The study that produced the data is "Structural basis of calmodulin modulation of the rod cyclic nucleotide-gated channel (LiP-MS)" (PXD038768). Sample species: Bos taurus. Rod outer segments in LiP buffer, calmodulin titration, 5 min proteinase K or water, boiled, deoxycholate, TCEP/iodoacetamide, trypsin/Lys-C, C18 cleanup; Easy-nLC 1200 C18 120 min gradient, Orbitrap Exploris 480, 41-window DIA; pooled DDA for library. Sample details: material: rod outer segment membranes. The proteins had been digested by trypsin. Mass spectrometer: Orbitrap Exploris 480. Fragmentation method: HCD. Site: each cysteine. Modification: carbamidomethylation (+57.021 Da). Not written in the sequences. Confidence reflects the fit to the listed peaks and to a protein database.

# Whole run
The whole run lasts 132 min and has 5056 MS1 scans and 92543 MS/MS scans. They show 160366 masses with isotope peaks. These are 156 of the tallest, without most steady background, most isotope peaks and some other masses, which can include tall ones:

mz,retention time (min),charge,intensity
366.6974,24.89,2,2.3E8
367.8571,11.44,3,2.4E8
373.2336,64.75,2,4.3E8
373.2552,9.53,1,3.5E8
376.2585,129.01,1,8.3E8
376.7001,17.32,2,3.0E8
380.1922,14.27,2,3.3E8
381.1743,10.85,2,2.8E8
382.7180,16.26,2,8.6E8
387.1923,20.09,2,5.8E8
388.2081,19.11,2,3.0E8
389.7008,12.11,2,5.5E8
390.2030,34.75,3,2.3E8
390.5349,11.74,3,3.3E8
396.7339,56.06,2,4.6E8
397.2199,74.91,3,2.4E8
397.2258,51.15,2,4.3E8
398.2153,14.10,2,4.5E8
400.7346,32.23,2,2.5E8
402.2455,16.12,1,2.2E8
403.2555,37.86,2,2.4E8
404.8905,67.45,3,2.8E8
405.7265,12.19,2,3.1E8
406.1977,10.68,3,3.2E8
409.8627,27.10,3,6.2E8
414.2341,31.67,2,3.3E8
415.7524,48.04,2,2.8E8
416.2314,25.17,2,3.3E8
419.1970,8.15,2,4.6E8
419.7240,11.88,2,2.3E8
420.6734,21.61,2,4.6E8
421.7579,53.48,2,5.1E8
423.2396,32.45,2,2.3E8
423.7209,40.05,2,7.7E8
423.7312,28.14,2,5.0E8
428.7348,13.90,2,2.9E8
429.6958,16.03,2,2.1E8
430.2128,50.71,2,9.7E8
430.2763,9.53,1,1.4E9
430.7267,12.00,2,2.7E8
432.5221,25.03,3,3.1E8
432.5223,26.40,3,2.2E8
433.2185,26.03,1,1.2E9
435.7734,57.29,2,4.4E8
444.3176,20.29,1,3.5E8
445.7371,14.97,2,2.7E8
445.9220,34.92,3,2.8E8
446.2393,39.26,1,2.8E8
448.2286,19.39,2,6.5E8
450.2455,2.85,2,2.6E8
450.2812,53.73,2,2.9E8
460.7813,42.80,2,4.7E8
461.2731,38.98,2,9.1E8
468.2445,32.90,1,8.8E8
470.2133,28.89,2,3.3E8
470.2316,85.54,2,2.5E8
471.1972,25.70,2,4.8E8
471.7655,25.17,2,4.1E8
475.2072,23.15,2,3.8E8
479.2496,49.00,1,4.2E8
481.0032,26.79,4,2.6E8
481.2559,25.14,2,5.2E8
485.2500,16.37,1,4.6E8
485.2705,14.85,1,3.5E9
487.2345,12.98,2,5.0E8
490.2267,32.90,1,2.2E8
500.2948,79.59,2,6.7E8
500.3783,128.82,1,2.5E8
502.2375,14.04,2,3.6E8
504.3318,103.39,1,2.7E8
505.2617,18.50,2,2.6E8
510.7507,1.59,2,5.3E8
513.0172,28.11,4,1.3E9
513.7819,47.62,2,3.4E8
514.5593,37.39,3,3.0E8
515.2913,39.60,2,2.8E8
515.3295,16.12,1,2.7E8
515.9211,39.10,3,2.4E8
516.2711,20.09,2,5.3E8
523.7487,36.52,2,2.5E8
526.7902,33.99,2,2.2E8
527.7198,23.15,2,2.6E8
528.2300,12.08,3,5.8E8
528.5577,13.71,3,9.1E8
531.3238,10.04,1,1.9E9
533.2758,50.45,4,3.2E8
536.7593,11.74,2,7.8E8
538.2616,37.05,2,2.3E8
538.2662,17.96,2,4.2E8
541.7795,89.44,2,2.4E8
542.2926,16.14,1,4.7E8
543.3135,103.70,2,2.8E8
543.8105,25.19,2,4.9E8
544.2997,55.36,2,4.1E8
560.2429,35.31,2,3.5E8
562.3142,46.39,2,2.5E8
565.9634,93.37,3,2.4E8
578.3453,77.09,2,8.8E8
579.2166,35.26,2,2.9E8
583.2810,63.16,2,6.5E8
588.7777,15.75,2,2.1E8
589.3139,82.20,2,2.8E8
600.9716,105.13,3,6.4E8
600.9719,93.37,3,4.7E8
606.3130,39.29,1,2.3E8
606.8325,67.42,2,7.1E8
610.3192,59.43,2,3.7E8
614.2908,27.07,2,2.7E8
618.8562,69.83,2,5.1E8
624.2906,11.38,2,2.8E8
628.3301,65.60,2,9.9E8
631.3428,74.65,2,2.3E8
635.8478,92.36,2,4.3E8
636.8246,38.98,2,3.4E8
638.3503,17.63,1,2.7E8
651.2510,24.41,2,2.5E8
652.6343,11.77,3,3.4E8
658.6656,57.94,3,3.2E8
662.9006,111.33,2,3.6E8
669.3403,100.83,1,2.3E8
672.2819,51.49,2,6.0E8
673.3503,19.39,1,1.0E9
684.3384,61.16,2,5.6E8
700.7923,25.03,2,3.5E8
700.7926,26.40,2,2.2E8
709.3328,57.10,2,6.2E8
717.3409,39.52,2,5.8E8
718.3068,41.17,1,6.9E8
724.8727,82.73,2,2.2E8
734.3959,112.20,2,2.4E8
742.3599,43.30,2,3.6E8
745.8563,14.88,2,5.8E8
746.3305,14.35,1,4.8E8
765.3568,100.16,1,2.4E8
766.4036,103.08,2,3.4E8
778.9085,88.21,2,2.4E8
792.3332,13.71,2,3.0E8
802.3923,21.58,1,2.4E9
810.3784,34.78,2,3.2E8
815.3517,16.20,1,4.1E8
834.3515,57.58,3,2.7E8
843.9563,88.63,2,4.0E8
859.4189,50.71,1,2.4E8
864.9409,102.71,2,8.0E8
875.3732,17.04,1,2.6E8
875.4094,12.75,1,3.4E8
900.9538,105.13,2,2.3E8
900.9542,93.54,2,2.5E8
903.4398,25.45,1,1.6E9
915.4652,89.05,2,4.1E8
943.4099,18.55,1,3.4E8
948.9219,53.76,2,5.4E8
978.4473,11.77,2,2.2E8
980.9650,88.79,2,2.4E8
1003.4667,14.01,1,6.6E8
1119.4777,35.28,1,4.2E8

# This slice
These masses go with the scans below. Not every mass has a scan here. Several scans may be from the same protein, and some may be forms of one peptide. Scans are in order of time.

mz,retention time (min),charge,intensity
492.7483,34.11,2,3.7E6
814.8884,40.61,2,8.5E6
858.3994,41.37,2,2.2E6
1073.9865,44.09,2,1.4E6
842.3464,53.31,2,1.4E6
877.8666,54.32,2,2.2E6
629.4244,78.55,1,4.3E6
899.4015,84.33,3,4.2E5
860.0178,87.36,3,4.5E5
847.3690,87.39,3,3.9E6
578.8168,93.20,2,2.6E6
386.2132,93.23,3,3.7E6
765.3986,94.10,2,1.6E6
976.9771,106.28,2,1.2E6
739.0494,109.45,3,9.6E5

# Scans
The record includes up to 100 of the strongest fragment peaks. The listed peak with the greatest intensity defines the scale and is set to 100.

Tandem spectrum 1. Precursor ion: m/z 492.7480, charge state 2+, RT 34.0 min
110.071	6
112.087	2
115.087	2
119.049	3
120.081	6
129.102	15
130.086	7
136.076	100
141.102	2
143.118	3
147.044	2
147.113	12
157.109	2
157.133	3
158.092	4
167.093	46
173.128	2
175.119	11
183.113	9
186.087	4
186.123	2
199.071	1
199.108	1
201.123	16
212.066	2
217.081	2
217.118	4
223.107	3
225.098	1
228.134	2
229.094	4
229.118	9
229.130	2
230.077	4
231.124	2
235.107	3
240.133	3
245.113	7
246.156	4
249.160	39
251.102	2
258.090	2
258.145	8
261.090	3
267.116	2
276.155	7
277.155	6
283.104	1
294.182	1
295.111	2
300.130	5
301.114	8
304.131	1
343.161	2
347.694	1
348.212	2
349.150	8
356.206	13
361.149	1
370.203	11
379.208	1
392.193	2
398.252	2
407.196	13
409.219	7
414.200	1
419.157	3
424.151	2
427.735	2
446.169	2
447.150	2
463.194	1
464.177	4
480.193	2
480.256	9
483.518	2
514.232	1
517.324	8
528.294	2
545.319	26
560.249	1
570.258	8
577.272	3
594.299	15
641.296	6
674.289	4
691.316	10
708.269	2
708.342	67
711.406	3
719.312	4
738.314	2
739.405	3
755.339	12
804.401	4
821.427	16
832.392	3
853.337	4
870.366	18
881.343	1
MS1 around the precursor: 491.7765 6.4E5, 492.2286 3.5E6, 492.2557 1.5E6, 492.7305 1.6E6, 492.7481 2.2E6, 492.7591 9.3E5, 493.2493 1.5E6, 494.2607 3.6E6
Hits:
  YLNNAYAR (0.99)
What each peak is: imm R-NH3 at 112.087, imm Y at 136.076, y1-H2O at 157.109, y1-NH3 at 158.092, y1 at 175.119, internal-NA at 186.087, internal-LN at 228.134, internal-NN at 229.094, y2-NH3 at 229.130, internal-AY at 235.107, y2 at 246.156, a2 at 249.160, b2 at 277.155, internal-NNA at 300.130, internal-NAY at 349.150, y3-NH3 at 392.193, y3 at 409.219, internal-NNAY at 463.194, y4 at 480.256, y5-NH3 at 577.272, y5 at 594.299, y6-NH3 at 691.316, y6 at 708.342, y7-NH3 at 804.401, y7 at 821.427

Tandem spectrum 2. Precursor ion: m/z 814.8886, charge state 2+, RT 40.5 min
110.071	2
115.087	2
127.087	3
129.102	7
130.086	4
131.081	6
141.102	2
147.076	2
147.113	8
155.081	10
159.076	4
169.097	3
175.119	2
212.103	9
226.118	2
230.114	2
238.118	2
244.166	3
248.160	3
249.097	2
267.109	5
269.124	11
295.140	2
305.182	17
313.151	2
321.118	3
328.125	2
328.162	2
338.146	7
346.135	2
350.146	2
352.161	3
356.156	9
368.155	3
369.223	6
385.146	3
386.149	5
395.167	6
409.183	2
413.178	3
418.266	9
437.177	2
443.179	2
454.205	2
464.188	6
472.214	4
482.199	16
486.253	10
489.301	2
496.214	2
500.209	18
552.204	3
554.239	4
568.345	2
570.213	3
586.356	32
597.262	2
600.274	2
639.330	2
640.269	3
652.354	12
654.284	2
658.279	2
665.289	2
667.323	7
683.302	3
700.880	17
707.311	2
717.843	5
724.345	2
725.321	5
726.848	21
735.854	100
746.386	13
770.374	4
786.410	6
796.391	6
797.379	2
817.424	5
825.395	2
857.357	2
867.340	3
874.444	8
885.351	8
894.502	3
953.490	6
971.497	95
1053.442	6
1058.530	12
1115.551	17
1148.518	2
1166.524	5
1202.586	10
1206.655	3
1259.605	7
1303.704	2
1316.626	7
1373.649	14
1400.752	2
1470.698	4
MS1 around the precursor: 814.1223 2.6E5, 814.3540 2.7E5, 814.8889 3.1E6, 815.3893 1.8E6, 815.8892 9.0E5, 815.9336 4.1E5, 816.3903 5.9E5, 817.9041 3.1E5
Hits:
  SAPGGGSGSPGACPALGTK (0.99)
What each peak is: internal-PG-CO at 127.087, y1-H2O at 129.102, y1-NH3 at 130.086, a2 at 131.081, internal-AP-CO at 141.102, y1 at 147.113, internal-PG at 155.081, b2 at 159.076, internal-AP at 169.097, internal-PGG at 212.103, internal-APG at 226.118, b3-H2O at 238.118, y2 at 248.160, internal-PGGG at 269.124, b4-H2O at 295.140, y3 at 305.182, b4 at 313.151, b5-H2O at 352.161, internal-PGGGS at 356.156, internal-PGAC at 386.149, b6-H2O at 409.183, internal-PGGGSG at 413.178, y4 at 418.266, y10++ at 486.253, y5 at 489.301, b7-H2O at 496.214, internal-PGACPA at 554.239, y6-H2O at 568.345, y6 at 586.356, b9-H2O at 640.269, b9 at 658.279, y17-H2O++ at 726.848, y17++ at 735.854, y7 at 746.386, y8 at 817.424, y9 at 874.444, y10-H2O at 953.490, y10 at 971.497, y11 at 1058.530, y12 at 1115.551, y13 at 1202.586, y14 at 1259.605, y15 at 1316.626, y16 at 1373.649, y17 at 1470.698

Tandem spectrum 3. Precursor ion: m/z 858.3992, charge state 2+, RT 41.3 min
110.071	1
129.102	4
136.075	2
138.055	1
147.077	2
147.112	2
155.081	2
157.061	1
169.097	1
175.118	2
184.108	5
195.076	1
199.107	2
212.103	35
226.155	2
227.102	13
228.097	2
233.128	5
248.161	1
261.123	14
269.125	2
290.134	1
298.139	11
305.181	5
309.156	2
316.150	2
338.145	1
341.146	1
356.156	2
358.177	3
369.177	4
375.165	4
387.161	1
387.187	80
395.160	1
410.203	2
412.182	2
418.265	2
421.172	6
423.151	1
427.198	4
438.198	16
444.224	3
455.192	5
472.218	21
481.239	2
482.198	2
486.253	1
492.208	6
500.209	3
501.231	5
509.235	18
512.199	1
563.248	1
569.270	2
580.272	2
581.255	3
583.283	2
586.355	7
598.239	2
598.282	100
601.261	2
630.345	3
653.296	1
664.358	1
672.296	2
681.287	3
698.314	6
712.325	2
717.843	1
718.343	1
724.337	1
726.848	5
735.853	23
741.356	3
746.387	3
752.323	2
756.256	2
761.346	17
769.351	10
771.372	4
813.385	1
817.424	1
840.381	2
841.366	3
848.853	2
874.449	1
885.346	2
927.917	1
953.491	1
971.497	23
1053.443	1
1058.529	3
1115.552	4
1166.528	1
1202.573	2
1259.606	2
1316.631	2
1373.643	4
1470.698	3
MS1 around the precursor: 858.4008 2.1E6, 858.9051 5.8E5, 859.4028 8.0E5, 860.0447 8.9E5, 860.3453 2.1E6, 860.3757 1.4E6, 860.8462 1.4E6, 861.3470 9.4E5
Against scan 2, this peptide measures about 87.02 Da heavier. The peaks in common include that scan's y11, y12, y13, y14, y15, y16, y17 and y17++.
Hits:
  SSAPGGGSGSPGACPALGTK (0.90)
What each peak is: y1-H2O at 129.102, a2 at 147.077, y1 at 147.112, b2-H2O at 157.061, b3-H2O at 228.097, y2 at 248.161, y3 at 305.181, y4 at 418.265, y10++ at 486.253, y6 at 586.355, b8 at 601.261, y17-H2O++ at 726.848, y17++ at 735.853, y7 at 746.387, y18++ at 771.372, y8 at 817.424, y9 at 874.449, y10-H2O at 953.491, y10 at 971.497, y11 at 1058.529, y12 at 1115.552, y13 at 1202.573, y14 at 1259.606, y15 at 1316.631, y16 at 1373.643, y17 at 1470.698

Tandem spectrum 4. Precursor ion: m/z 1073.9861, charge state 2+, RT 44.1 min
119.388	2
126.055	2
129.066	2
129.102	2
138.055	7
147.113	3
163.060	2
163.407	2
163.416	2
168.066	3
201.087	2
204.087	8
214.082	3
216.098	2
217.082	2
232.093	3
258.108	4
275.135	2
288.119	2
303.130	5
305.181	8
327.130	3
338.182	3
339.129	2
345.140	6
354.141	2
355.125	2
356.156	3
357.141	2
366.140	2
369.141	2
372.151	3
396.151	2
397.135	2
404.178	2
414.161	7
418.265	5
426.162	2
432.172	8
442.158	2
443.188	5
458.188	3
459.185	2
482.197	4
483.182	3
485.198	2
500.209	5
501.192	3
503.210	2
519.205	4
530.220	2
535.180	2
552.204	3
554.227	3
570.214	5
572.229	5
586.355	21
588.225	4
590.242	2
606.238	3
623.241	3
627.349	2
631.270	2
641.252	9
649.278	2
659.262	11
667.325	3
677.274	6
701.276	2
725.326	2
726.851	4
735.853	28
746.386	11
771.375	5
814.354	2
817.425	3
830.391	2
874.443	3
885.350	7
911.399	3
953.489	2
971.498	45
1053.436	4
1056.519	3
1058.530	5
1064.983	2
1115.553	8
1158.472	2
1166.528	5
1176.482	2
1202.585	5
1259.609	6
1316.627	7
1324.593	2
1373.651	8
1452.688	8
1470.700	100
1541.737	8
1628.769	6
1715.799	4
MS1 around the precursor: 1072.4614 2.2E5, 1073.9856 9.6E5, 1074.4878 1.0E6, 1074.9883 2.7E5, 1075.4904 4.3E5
Relative to scan 3, this peptide measures about 431.17 Da heavier. Shared peaks include that scan's y12, y13, y14, y15, y16, y17, y17++ and y18++.
Hits:
  SSGAESSAPGGGSGSPGACPALGTK (0.99)
What each peak is: internal-GA at 129.066, y1-H2O at 129.102, y1 at 147.113, internal-AE at 201.087, b3-H2O at 214.082, internal-SGA at 216.098, internal-ES at 217.082, b3 at 232.093, internal-GAE at 258.108, a4 at 275.135, internal-AES at 288.119, b4 at 303.130, y3 at 305.181, internal-SGAE at 345.140, internal-PGGGS at 356.156, a5 at 404.178, b5-H2O at 414.161, y4 at 418.265, b5 at 432.172, b6-H2O at 501.192, b6 at 519.205, y6 at 586.355, b7-H2O at 588.225, b7 at 606.238, a8 at 649.278, b8-H2O at 659.262, b8 at 677.274, y17-H2O++ at 726.851, y17++ at 735.853, y7 at 746.386, y18++ at 771.375, y8 at 817.425, y9 at 874.443, y10-H2O at 953.489, y10 at 971.498, y11 at 1058.530, prec-H2O++ at 1064.983, y12 at 1115.553, b15-H2O at 1158.472, b15 at 1176.482, y13 at 1202.585, y14 at 1259.609, y15 at 1316.627, y16 at 1373.651, y17-H2O at 1452.688, y17 at 1470.700, y18 at 1541.737, y19 at 1628.769, y20 at 1715.799

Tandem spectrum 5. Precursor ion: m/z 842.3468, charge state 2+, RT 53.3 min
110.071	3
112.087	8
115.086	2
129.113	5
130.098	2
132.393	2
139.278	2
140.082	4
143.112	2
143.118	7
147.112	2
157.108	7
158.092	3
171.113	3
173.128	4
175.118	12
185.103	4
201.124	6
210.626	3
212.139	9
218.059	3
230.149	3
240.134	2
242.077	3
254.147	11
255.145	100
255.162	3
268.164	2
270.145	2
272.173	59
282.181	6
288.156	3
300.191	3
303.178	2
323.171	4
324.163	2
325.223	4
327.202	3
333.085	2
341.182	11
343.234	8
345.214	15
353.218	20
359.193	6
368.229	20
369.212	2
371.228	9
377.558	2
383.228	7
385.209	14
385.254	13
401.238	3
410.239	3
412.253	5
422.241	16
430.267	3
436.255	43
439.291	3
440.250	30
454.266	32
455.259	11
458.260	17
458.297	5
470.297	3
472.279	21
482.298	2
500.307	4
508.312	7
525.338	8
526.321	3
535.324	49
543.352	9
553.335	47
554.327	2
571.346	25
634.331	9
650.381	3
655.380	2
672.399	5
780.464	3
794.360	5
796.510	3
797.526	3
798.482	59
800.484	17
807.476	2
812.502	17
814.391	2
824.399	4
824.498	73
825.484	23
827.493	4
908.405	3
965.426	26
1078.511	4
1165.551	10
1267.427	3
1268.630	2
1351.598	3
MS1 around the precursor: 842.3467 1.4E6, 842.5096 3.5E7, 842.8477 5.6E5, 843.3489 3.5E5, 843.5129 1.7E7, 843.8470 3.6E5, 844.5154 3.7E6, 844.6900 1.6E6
Hits:
  GCDGESIGNCPFSQR (0.90)
What each peak is: imm R-NH3 at 112.087, imm R at 129.113, y1-H2O at 157.108, y1-NH3 at 158.092, y1 at 175.118, b2 at 218.059, y2 at 303.178, b3 at 333.085, y5 at 634.331, y6 at 794.360, y7 at 908.405, y8 at 965.426, y9 at 1078.511, y10 at 1165.551, y12 at 1351.598

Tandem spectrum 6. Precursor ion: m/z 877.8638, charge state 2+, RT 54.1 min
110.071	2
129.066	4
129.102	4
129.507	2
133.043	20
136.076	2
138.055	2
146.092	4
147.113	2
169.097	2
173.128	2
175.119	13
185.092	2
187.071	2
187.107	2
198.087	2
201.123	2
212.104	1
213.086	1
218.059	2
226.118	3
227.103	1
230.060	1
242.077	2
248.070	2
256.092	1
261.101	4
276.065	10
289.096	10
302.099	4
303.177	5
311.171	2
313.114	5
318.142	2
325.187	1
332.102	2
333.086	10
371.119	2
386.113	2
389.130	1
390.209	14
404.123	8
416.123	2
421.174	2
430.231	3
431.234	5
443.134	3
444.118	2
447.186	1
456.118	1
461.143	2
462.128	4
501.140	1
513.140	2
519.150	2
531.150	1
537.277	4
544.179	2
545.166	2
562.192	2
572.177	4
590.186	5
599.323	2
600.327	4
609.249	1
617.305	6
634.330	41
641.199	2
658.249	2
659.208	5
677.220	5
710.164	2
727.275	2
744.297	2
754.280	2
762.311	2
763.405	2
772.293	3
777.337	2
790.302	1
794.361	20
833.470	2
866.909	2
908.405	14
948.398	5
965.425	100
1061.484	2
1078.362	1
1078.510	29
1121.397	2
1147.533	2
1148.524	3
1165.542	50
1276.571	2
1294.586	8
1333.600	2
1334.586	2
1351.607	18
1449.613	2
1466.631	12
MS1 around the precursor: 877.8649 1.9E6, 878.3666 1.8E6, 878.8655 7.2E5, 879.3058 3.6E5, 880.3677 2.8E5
Relative to scan 5, the neutral mass is about 71.03 Da heavier. Shared peaks include that scan's y2, y5, y6, y7, y8, y9, y10 and y12. Shifted by that mass: that scan's b2 to 289.096 (b3 here), b3 to 404.123 (b4 here).
Hits:
  AGCDGESIGNCPFSQR (0.99)
What each peak is: b2 at 129.066, imm C(cam) at 133.043, internal-SI-CO at 173.128, y1 at 175.119, internal-GE at 187.071, internal-SI at 201.123, internal-GC at 218.059, internal-CD-CO at 248.070, a3 at 261.101, internal-CD at 276.065, b3 at 289.096, internal-DGE at 302.099, y2 at 303.177, internal-GNC at 332.102, internal-GCD at 333.086, b4-H2O at 386.113, internal-DGES at 389.130, y3 at 390.209, b4 at 404.123, b5-H2O at 443.134, b5 at 461.143, internal-CDGE at 462.128, y4 at 537.277, a6 at 562.192, b6-H2O at 572.177, b6 at 590.186, y5-NH3 at 617.305, y5 at 634.330, b7-H2O at 659.208, b7 at 677.220, a8 at 762.311, b8-H2O at 772.293, y6-NH3 at 777.337, b8 at 790.302, y6 at 794.361, y7 at 908.405, y8-NH3 at 948.398, y8 at 965.425, y9-NH3 at 1061.484, y9 at 1078.510, b11 at 1121.397, y10-H2O at 1147.533, y10-NH3 at 1148.524, y10 at 1165.542, y11-H2O at 1276.571, y11 at 1294.586, y12-H2O at 1333.600, y12-NH3 at 1334.586, y12 at 1351.607, y13-NH3 at 1449.613, y13 at 1466.631

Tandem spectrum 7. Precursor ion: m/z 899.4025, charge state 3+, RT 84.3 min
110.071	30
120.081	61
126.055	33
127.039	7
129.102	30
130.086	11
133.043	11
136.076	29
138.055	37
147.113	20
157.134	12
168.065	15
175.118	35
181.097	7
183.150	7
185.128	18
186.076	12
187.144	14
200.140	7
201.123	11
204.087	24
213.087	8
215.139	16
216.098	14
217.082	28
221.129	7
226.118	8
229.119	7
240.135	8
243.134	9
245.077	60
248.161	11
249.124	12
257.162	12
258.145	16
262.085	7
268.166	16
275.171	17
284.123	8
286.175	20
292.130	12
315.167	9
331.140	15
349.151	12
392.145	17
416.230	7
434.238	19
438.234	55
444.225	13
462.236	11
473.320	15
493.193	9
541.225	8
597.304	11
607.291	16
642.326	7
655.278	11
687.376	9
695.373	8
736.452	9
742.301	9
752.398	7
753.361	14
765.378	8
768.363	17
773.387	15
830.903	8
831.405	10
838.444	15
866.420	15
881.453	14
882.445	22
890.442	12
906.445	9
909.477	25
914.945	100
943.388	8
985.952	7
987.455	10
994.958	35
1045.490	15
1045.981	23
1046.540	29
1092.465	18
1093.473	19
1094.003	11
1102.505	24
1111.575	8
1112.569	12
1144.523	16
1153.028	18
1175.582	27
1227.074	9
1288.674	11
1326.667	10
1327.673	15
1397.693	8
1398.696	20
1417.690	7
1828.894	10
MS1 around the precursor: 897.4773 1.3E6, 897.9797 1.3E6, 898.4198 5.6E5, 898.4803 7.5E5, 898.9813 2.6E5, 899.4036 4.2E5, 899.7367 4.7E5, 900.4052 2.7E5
Hits:
  DEFTNTCPADQEIEHAYSDVAKR (0.99)
What each peak is: imm H at 110.071, imm F at 120.081, imm C(cam) at 133.043, imm Y at 136.076, y1 at 175.118, internal-AK at 200.140, internal-EI-CO at 215.139, internal-TN at 216.098, a2 at 217.082, internal-FT-CO at 221.129, internal-EI at 243.134, b2 at 245.077, internal-FT at 249.124, internal-TC at 262.085, internal-PAD at 284.123, b3 at 392.145, y4 at 473.320, b4 at 493.193, internal-PADQE at 541.225, y13++ at 773.387, y14++ at 830.903, y14++ M+1 at 831.405, y7 at 838.444, y15++ at 866.420, y8 at 909.477, y16++ at 914.945, y17-H2O++ at 985.952, y17++ at 994.958, y18++ at 1045.490, y9 at 1046.540, y19-NH3++ at 1094.003, y19++ at 1102.505, y20-NH3++ at 1144.523, y20++ at 1153.028, y10 at 1175.582, y11 at 1288.674, y16 at 1828.894

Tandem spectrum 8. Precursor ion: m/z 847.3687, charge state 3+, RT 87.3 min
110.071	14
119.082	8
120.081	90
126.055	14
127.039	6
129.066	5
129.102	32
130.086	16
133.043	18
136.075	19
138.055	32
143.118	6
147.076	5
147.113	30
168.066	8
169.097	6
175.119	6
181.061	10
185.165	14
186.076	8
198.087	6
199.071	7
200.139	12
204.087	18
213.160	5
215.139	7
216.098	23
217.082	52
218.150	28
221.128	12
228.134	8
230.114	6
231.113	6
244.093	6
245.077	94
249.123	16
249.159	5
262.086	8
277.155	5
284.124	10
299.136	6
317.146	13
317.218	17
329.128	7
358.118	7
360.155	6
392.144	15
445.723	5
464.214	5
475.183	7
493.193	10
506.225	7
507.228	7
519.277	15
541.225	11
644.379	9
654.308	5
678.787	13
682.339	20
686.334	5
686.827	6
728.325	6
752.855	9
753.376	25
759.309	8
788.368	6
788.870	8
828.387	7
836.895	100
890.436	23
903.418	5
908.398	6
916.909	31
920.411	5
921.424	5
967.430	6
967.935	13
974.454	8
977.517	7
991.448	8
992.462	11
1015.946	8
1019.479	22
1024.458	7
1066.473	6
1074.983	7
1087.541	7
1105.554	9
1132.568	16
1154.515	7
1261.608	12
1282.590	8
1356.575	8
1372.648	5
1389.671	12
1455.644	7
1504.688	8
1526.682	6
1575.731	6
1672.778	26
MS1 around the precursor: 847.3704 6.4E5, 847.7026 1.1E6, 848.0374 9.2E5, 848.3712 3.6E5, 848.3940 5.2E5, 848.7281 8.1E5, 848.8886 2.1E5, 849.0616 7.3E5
Compared with scan 7, this peptide measures about 156.10 Da lighter. The peaks in common include scan 7's b2, b3 and b4. Moved by the same mass: that scan's y4 to 317.218 (y3 here), y7 to 682.339 (y6 here), y8 to 753.376 (y7 here), y9 to 890.436 (y8 here), y10 to 1019.479 (y9 here).
Hits:
  DEFTNTCPADQEIEHAYSDVAK (0.99)
What each peak is: imm H at 110.071, imm F at 120.081, y1-H2O at 129.102, y1-NH3 at 130.086, imm C(cam) at 133.043, imm Y at 136.075, y1 at 147.113, internal-PA at 169.097, internal-TN-H2O at 198.087, y2-H2O at 200.139, internal-TN at 216.098, a2 at 217.082, y2 at 218.150, internal-FT-CO at 221.128, internal-FT-H2O at 231.113, internal-DQ at 244.093, b2 at 245.077, internal-FT at 249.123, internal-TC at 262.086, internal-PAD at 284.124, internal-TNT-H2O at 299.136, internal-TNT at 317.146, y3 at 317.218, internal-CPA at 329.128, b3 at 392.144, y8++ at 445.723, internal-FTNT at 464.214, b4-H2O at 475.183, b4 at 493.193, y5 at 519.277, internal-PADQE at 541.225, internal-PADQEI at 654.308, y6 at 682.339, y12-H2O++ at 686.334, y12-NH3++ at 686.827, y13++ at 752.855, y7 at 753.376, y14++ at 788.368, y14++ M+1 at 788.870, y15-NH3++ at 828.387, y15++ at 836.895, y8 at 890.436, y16-NH3++ at 908.398, y16++ at 916.909, y17++ at 967.430, y17++ M+1 at 967.935, y18-NH3++ at 1015.946, y9 at 1019.479, y18++ at 1024.458, y19-NH3++ at 1066.473, y19++ at 1074.983, y10 at 1132.568, y11 at 1261.608, y12-NH3 at 1372.648, y12 at 1389.671, y13 at 1504.688, y14 at 1575.731, y15 at 1672.778

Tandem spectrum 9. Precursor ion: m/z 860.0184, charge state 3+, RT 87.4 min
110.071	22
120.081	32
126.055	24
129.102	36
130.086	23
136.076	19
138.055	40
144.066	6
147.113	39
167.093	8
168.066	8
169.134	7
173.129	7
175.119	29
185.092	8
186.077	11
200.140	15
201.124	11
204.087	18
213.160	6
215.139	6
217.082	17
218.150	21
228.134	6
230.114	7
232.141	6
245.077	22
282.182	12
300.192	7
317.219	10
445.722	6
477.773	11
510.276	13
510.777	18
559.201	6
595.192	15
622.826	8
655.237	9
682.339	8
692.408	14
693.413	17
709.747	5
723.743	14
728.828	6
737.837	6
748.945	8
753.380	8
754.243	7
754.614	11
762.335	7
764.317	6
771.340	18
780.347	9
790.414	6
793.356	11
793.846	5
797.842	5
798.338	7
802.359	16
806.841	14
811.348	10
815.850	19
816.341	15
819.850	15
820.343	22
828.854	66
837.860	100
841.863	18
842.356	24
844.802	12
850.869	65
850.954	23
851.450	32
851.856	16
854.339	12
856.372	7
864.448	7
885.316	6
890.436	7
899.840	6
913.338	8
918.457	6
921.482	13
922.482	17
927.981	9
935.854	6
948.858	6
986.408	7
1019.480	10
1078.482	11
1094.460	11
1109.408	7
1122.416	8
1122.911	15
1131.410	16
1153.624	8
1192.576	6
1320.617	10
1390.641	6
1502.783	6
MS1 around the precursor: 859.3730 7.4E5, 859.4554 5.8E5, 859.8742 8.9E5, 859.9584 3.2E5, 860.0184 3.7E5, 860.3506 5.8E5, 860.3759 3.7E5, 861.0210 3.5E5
Hits:
  DEFTNTCPADQEIEHAYSDVAK with a potassium ion in place of a proton (+37.956 Da) (unlocalised) (0.40)
What each peak is: imm H at 110.071, imm F at 120.081, y1-H2O at 129.102, y1-NH3 at 130.086, imm Y at 136.076, y1 at 147.113, y2-H2O at 200.140, y2-NH3 at 201.124, a2 at 217.082, y2 at 218.150, b2 at 245.077, y3-NH3 at 300.192, y3 at 317.219, y8++ at 445.722, y6 at 682.339, y7 at 753.380, y14-H2O++ at 798.338, prec-NH3+++ at 854.339, y8 at 890.436, b15++ at 913.338, b16++ at 948.858, y17++ at 986.408, y9 at 1019.480, b19-H2O++ at 1122.416, b19-NH3++ at 1122.911, b19++ at 1131.410

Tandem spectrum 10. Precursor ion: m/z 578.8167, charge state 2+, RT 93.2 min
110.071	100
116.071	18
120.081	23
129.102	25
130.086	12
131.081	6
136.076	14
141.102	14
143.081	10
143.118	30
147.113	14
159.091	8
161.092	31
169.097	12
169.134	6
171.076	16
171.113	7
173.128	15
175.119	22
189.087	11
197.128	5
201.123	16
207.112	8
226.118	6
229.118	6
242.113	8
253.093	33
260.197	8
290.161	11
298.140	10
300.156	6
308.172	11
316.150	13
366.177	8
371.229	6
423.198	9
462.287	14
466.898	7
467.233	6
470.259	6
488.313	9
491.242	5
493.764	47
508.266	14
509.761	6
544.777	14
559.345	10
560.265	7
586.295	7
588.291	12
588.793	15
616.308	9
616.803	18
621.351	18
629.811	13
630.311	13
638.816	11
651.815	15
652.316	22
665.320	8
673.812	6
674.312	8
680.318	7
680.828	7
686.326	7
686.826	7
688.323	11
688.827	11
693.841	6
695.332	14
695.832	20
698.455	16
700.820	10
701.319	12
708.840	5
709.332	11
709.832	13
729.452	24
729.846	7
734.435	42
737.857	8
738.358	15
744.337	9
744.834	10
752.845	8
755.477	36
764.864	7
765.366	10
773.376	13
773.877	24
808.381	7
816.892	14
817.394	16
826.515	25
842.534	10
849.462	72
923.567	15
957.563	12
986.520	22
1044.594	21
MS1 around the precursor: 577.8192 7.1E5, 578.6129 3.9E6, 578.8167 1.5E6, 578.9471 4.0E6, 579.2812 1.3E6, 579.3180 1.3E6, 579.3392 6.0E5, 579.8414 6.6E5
Hits:
  AVHDLIFWR (0.99)
What each peak is: imm H at 110.071, imm F at 120.081, a2 at 143.118, imm W at 159.091, b2 at 171.113, y1 at 175.119, b3-H2O at 290.161, b3 at 308.172, internal-HDL at 366.177, b4 at 423.198, y3-NH3 at 491.242, y7++ at 493.764, y3 at 508.266, y4 at 621.351, y5 at 734.435, y6 at 849.462, y7 at 986.520

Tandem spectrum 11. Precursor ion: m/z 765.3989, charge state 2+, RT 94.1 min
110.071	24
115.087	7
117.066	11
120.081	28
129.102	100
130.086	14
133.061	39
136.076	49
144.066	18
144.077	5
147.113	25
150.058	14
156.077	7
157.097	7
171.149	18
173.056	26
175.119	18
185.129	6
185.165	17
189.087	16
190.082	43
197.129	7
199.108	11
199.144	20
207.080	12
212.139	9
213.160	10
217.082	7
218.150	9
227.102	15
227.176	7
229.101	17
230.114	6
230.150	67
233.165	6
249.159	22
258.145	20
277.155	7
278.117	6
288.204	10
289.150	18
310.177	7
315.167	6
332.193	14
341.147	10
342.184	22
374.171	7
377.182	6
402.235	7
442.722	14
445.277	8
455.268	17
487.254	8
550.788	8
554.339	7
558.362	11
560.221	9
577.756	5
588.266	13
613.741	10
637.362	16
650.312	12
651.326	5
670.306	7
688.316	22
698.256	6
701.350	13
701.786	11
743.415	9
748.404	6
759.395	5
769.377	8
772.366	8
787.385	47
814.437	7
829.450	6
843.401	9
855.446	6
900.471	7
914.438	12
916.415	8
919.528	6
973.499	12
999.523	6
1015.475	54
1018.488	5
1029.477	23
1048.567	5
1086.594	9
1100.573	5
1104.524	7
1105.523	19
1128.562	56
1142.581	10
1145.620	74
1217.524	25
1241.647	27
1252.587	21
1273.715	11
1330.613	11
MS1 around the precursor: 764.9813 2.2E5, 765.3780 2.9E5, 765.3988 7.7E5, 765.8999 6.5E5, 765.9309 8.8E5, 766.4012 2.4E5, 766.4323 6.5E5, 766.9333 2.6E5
Hits:
  VKDTEDVPMILVGN (0.99)
What each peak is: y1 at 133.061, y2-NH3 at 173.056, y2 at 190.082, y3 at 289.150, internal-PMI at 342.184, y4 at 402.235, b8++ at 442.722, internal-PMIL at 455.268, internal-PMILV at 554.339, b6-H2O at 670.306, b6 at 688.316, y7 at 743.415, b7-H2O at 769.377, b7 at 787.385, b9 at 1015.475, a10 at 1100.573, b10 at 1128.562, b11 at 1241.647

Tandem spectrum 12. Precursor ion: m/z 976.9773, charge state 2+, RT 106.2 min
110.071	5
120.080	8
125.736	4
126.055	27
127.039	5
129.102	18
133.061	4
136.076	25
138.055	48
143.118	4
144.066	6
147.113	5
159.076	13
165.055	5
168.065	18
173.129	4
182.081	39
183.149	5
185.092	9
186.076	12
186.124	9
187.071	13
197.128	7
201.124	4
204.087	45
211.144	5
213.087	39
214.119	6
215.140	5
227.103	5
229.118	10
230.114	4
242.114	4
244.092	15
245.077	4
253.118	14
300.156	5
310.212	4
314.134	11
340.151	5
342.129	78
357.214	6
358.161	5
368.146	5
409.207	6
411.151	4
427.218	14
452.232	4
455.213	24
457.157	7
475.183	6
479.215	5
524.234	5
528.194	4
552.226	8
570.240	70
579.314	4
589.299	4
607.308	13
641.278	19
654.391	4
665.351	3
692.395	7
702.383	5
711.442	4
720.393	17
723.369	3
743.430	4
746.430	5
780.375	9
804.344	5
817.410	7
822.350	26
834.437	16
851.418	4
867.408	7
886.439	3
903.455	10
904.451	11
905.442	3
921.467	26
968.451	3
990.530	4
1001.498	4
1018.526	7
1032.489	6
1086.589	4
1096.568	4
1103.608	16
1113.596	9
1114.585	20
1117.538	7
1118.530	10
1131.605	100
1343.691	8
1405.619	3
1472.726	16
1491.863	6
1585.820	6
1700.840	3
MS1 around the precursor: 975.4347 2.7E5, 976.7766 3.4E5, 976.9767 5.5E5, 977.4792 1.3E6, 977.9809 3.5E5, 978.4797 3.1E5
Hits:
  KLDSYLNSPLPDEIDAY (0.99)
What each peak is: imm Y at 136.076, y1 at 182.081, y2 at 253.118, internal-IDA at 300.156, internal-DEI-H2O at 340.151, internal-PDE at 342.129, b3 at 357.214, internal-DEI at 358.161, y3 at 368.146, b4-NH3 at 427.218, b8-H2O++ at 452.232, internal-LPDE at 455.213, internal-LDSY at 479.215, internal-PDEID at 570.240, a5 at 579.314, b5-H2O at 589.299, b5 at 607.308, internal-PDEIDA at 641.278, internal-PLPDEI at 665.351, a6 at 692.395, b6-H2O at 702.383, b6 at 720.393, y7-H2O at 804.344, b7-NH3 at 817.410, y7 at 822.350, b7 at 834.437, b16++ at 886.439, b8-H2O at 903.455, b8-H2O M+1 at 904.451, b8 at 921.467, a9 at 990.530, b9-NH3 at 1001.498, b9 at 1018.526, y9 at 1032.489, a10 at 1103.608, b10-H2O at 1113.596, b10-NH3 at 1114.585, b10 at 1131.605, b12 at 1343.691, b13 at 1472.726, b14 at 1585.820, b15 at 1700.840

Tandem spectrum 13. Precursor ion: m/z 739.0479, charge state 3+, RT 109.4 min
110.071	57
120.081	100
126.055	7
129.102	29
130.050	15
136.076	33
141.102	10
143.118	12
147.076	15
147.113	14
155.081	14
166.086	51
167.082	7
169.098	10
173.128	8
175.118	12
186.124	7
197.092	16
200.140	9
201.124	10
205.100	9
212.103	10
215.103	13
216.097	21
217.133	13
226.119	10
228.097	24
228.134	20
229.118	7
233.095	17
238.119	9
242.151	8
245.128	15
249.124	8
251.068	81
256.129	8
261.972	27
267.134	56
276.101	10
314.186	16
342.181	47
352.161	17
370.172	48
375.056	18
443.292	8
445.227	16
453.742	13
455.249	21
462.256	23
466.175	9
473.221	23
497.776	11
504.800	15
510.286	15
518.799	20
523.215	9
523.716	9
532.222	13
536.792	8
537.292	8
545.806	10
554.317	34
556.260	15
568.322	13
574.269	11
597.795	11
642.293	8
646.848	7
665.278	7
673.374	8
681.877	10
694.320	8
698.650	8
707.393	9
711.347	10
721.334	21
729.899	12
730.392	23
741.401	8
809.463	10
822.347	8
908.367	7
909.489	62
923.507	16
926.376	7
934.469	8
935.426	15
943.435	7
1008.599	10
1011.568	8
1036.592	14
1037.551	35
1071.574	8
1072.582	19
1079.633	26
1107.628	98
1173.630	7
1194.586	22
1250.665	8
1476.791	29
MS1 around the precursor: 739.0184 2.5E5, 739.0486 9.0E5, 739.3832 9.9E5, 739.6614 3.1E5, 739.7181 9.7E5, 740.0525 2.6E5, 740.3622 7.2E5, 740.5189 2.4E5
Hits:
  RKPADLQNLAPGTNPPFMTF (0.99)
What each peak is: imm F at 120.081, y1 at 166.086, internal-APG at 226.119, internal-PGT-H2O at 238.119, y2-H2O at 249.124, internal-PGT at 256.129, y2 at 267.134, internal-PPF at 342.181, internal-PGTN at 370.172, b8-NH3++ at 453.742, b8++ at 462.256, internal-PPFM at 473.221, b9-NH3++ at 510.286, b9++ at 518.799, b10-NH3++ at 545.806, b10++ at 554.317, b5 at 568.322, internal-PPFMT at 574.269, y5 at 642.293, b13++ at 681.877, y6-H2O at 721.334, b14-H2O++ at 729.899, b14-NH3++ at 730.392, b7 at 809.463, b17++ at 909.489, b8 at 923.507, a9 at 1008.599, b9 at 1036.592, a10 at 1079.633, b10 at 1107.628, b14 at 1476.791

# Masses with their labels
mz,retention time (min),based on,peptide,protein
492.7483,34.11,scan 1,YLNNAYAR,CLIC6
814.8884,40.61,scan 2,SAPGGGSGSPGACPALGTK,RTN3
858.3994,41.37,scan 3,SSAPGGGSGSPGACPALGTK,RTN3
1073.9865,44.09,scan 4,SSGAESSAPGGGSGSPGACPALGTK,RTN3
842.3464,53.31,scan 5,GCDGESIGNCPFSQR,CLIC6
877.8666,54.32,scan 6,AGCDGESIGNCPFSQR,CLIC6
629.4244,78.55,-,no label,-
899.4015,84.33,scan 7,DEFTNTCPADQEIEHAYSDVAKR,CLIC6
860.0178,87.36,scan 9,"DEFTNTCPADQEIEHAYSDVAK, carrying a potassium ion in place of a proton (+37.956 Da) at an undetermined site (only a guess)","CLIC6, if the peptide is right"
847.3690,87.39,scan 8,DEFTNTCPADQEIEHAYSDVAK,CLIC6
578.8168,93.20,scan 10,AVHDLIFWR,a variant or close relative of RTN3
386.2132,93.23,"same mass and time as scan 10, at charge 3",AVHDLIFWR,a variant or close relative of RTN3
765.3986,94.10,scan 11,VKDTEDVPMILVGN,RAP1A
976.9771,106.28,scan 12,KLDSYLNSPLPDEIDAY,CLIC6
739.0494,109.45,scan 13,RKPADLQNLAPGTNPPFMTF,CLIC6

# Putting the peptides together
- Scans 1, 5, 6, 7, 8, 12 and 13: 7 peptides of Chloride intracellular channel protein (CLIC6, A0ABI0P1C8). These scans cover residues 29-44, 65-84, 154-170 and 224-254 of its 258 residues. Scan 9 may belong here too.
- Scans 2, 3, 4 and 10: 4 peptides of Reticulon-3 (RTN3, Q08D83) or of its close relatives.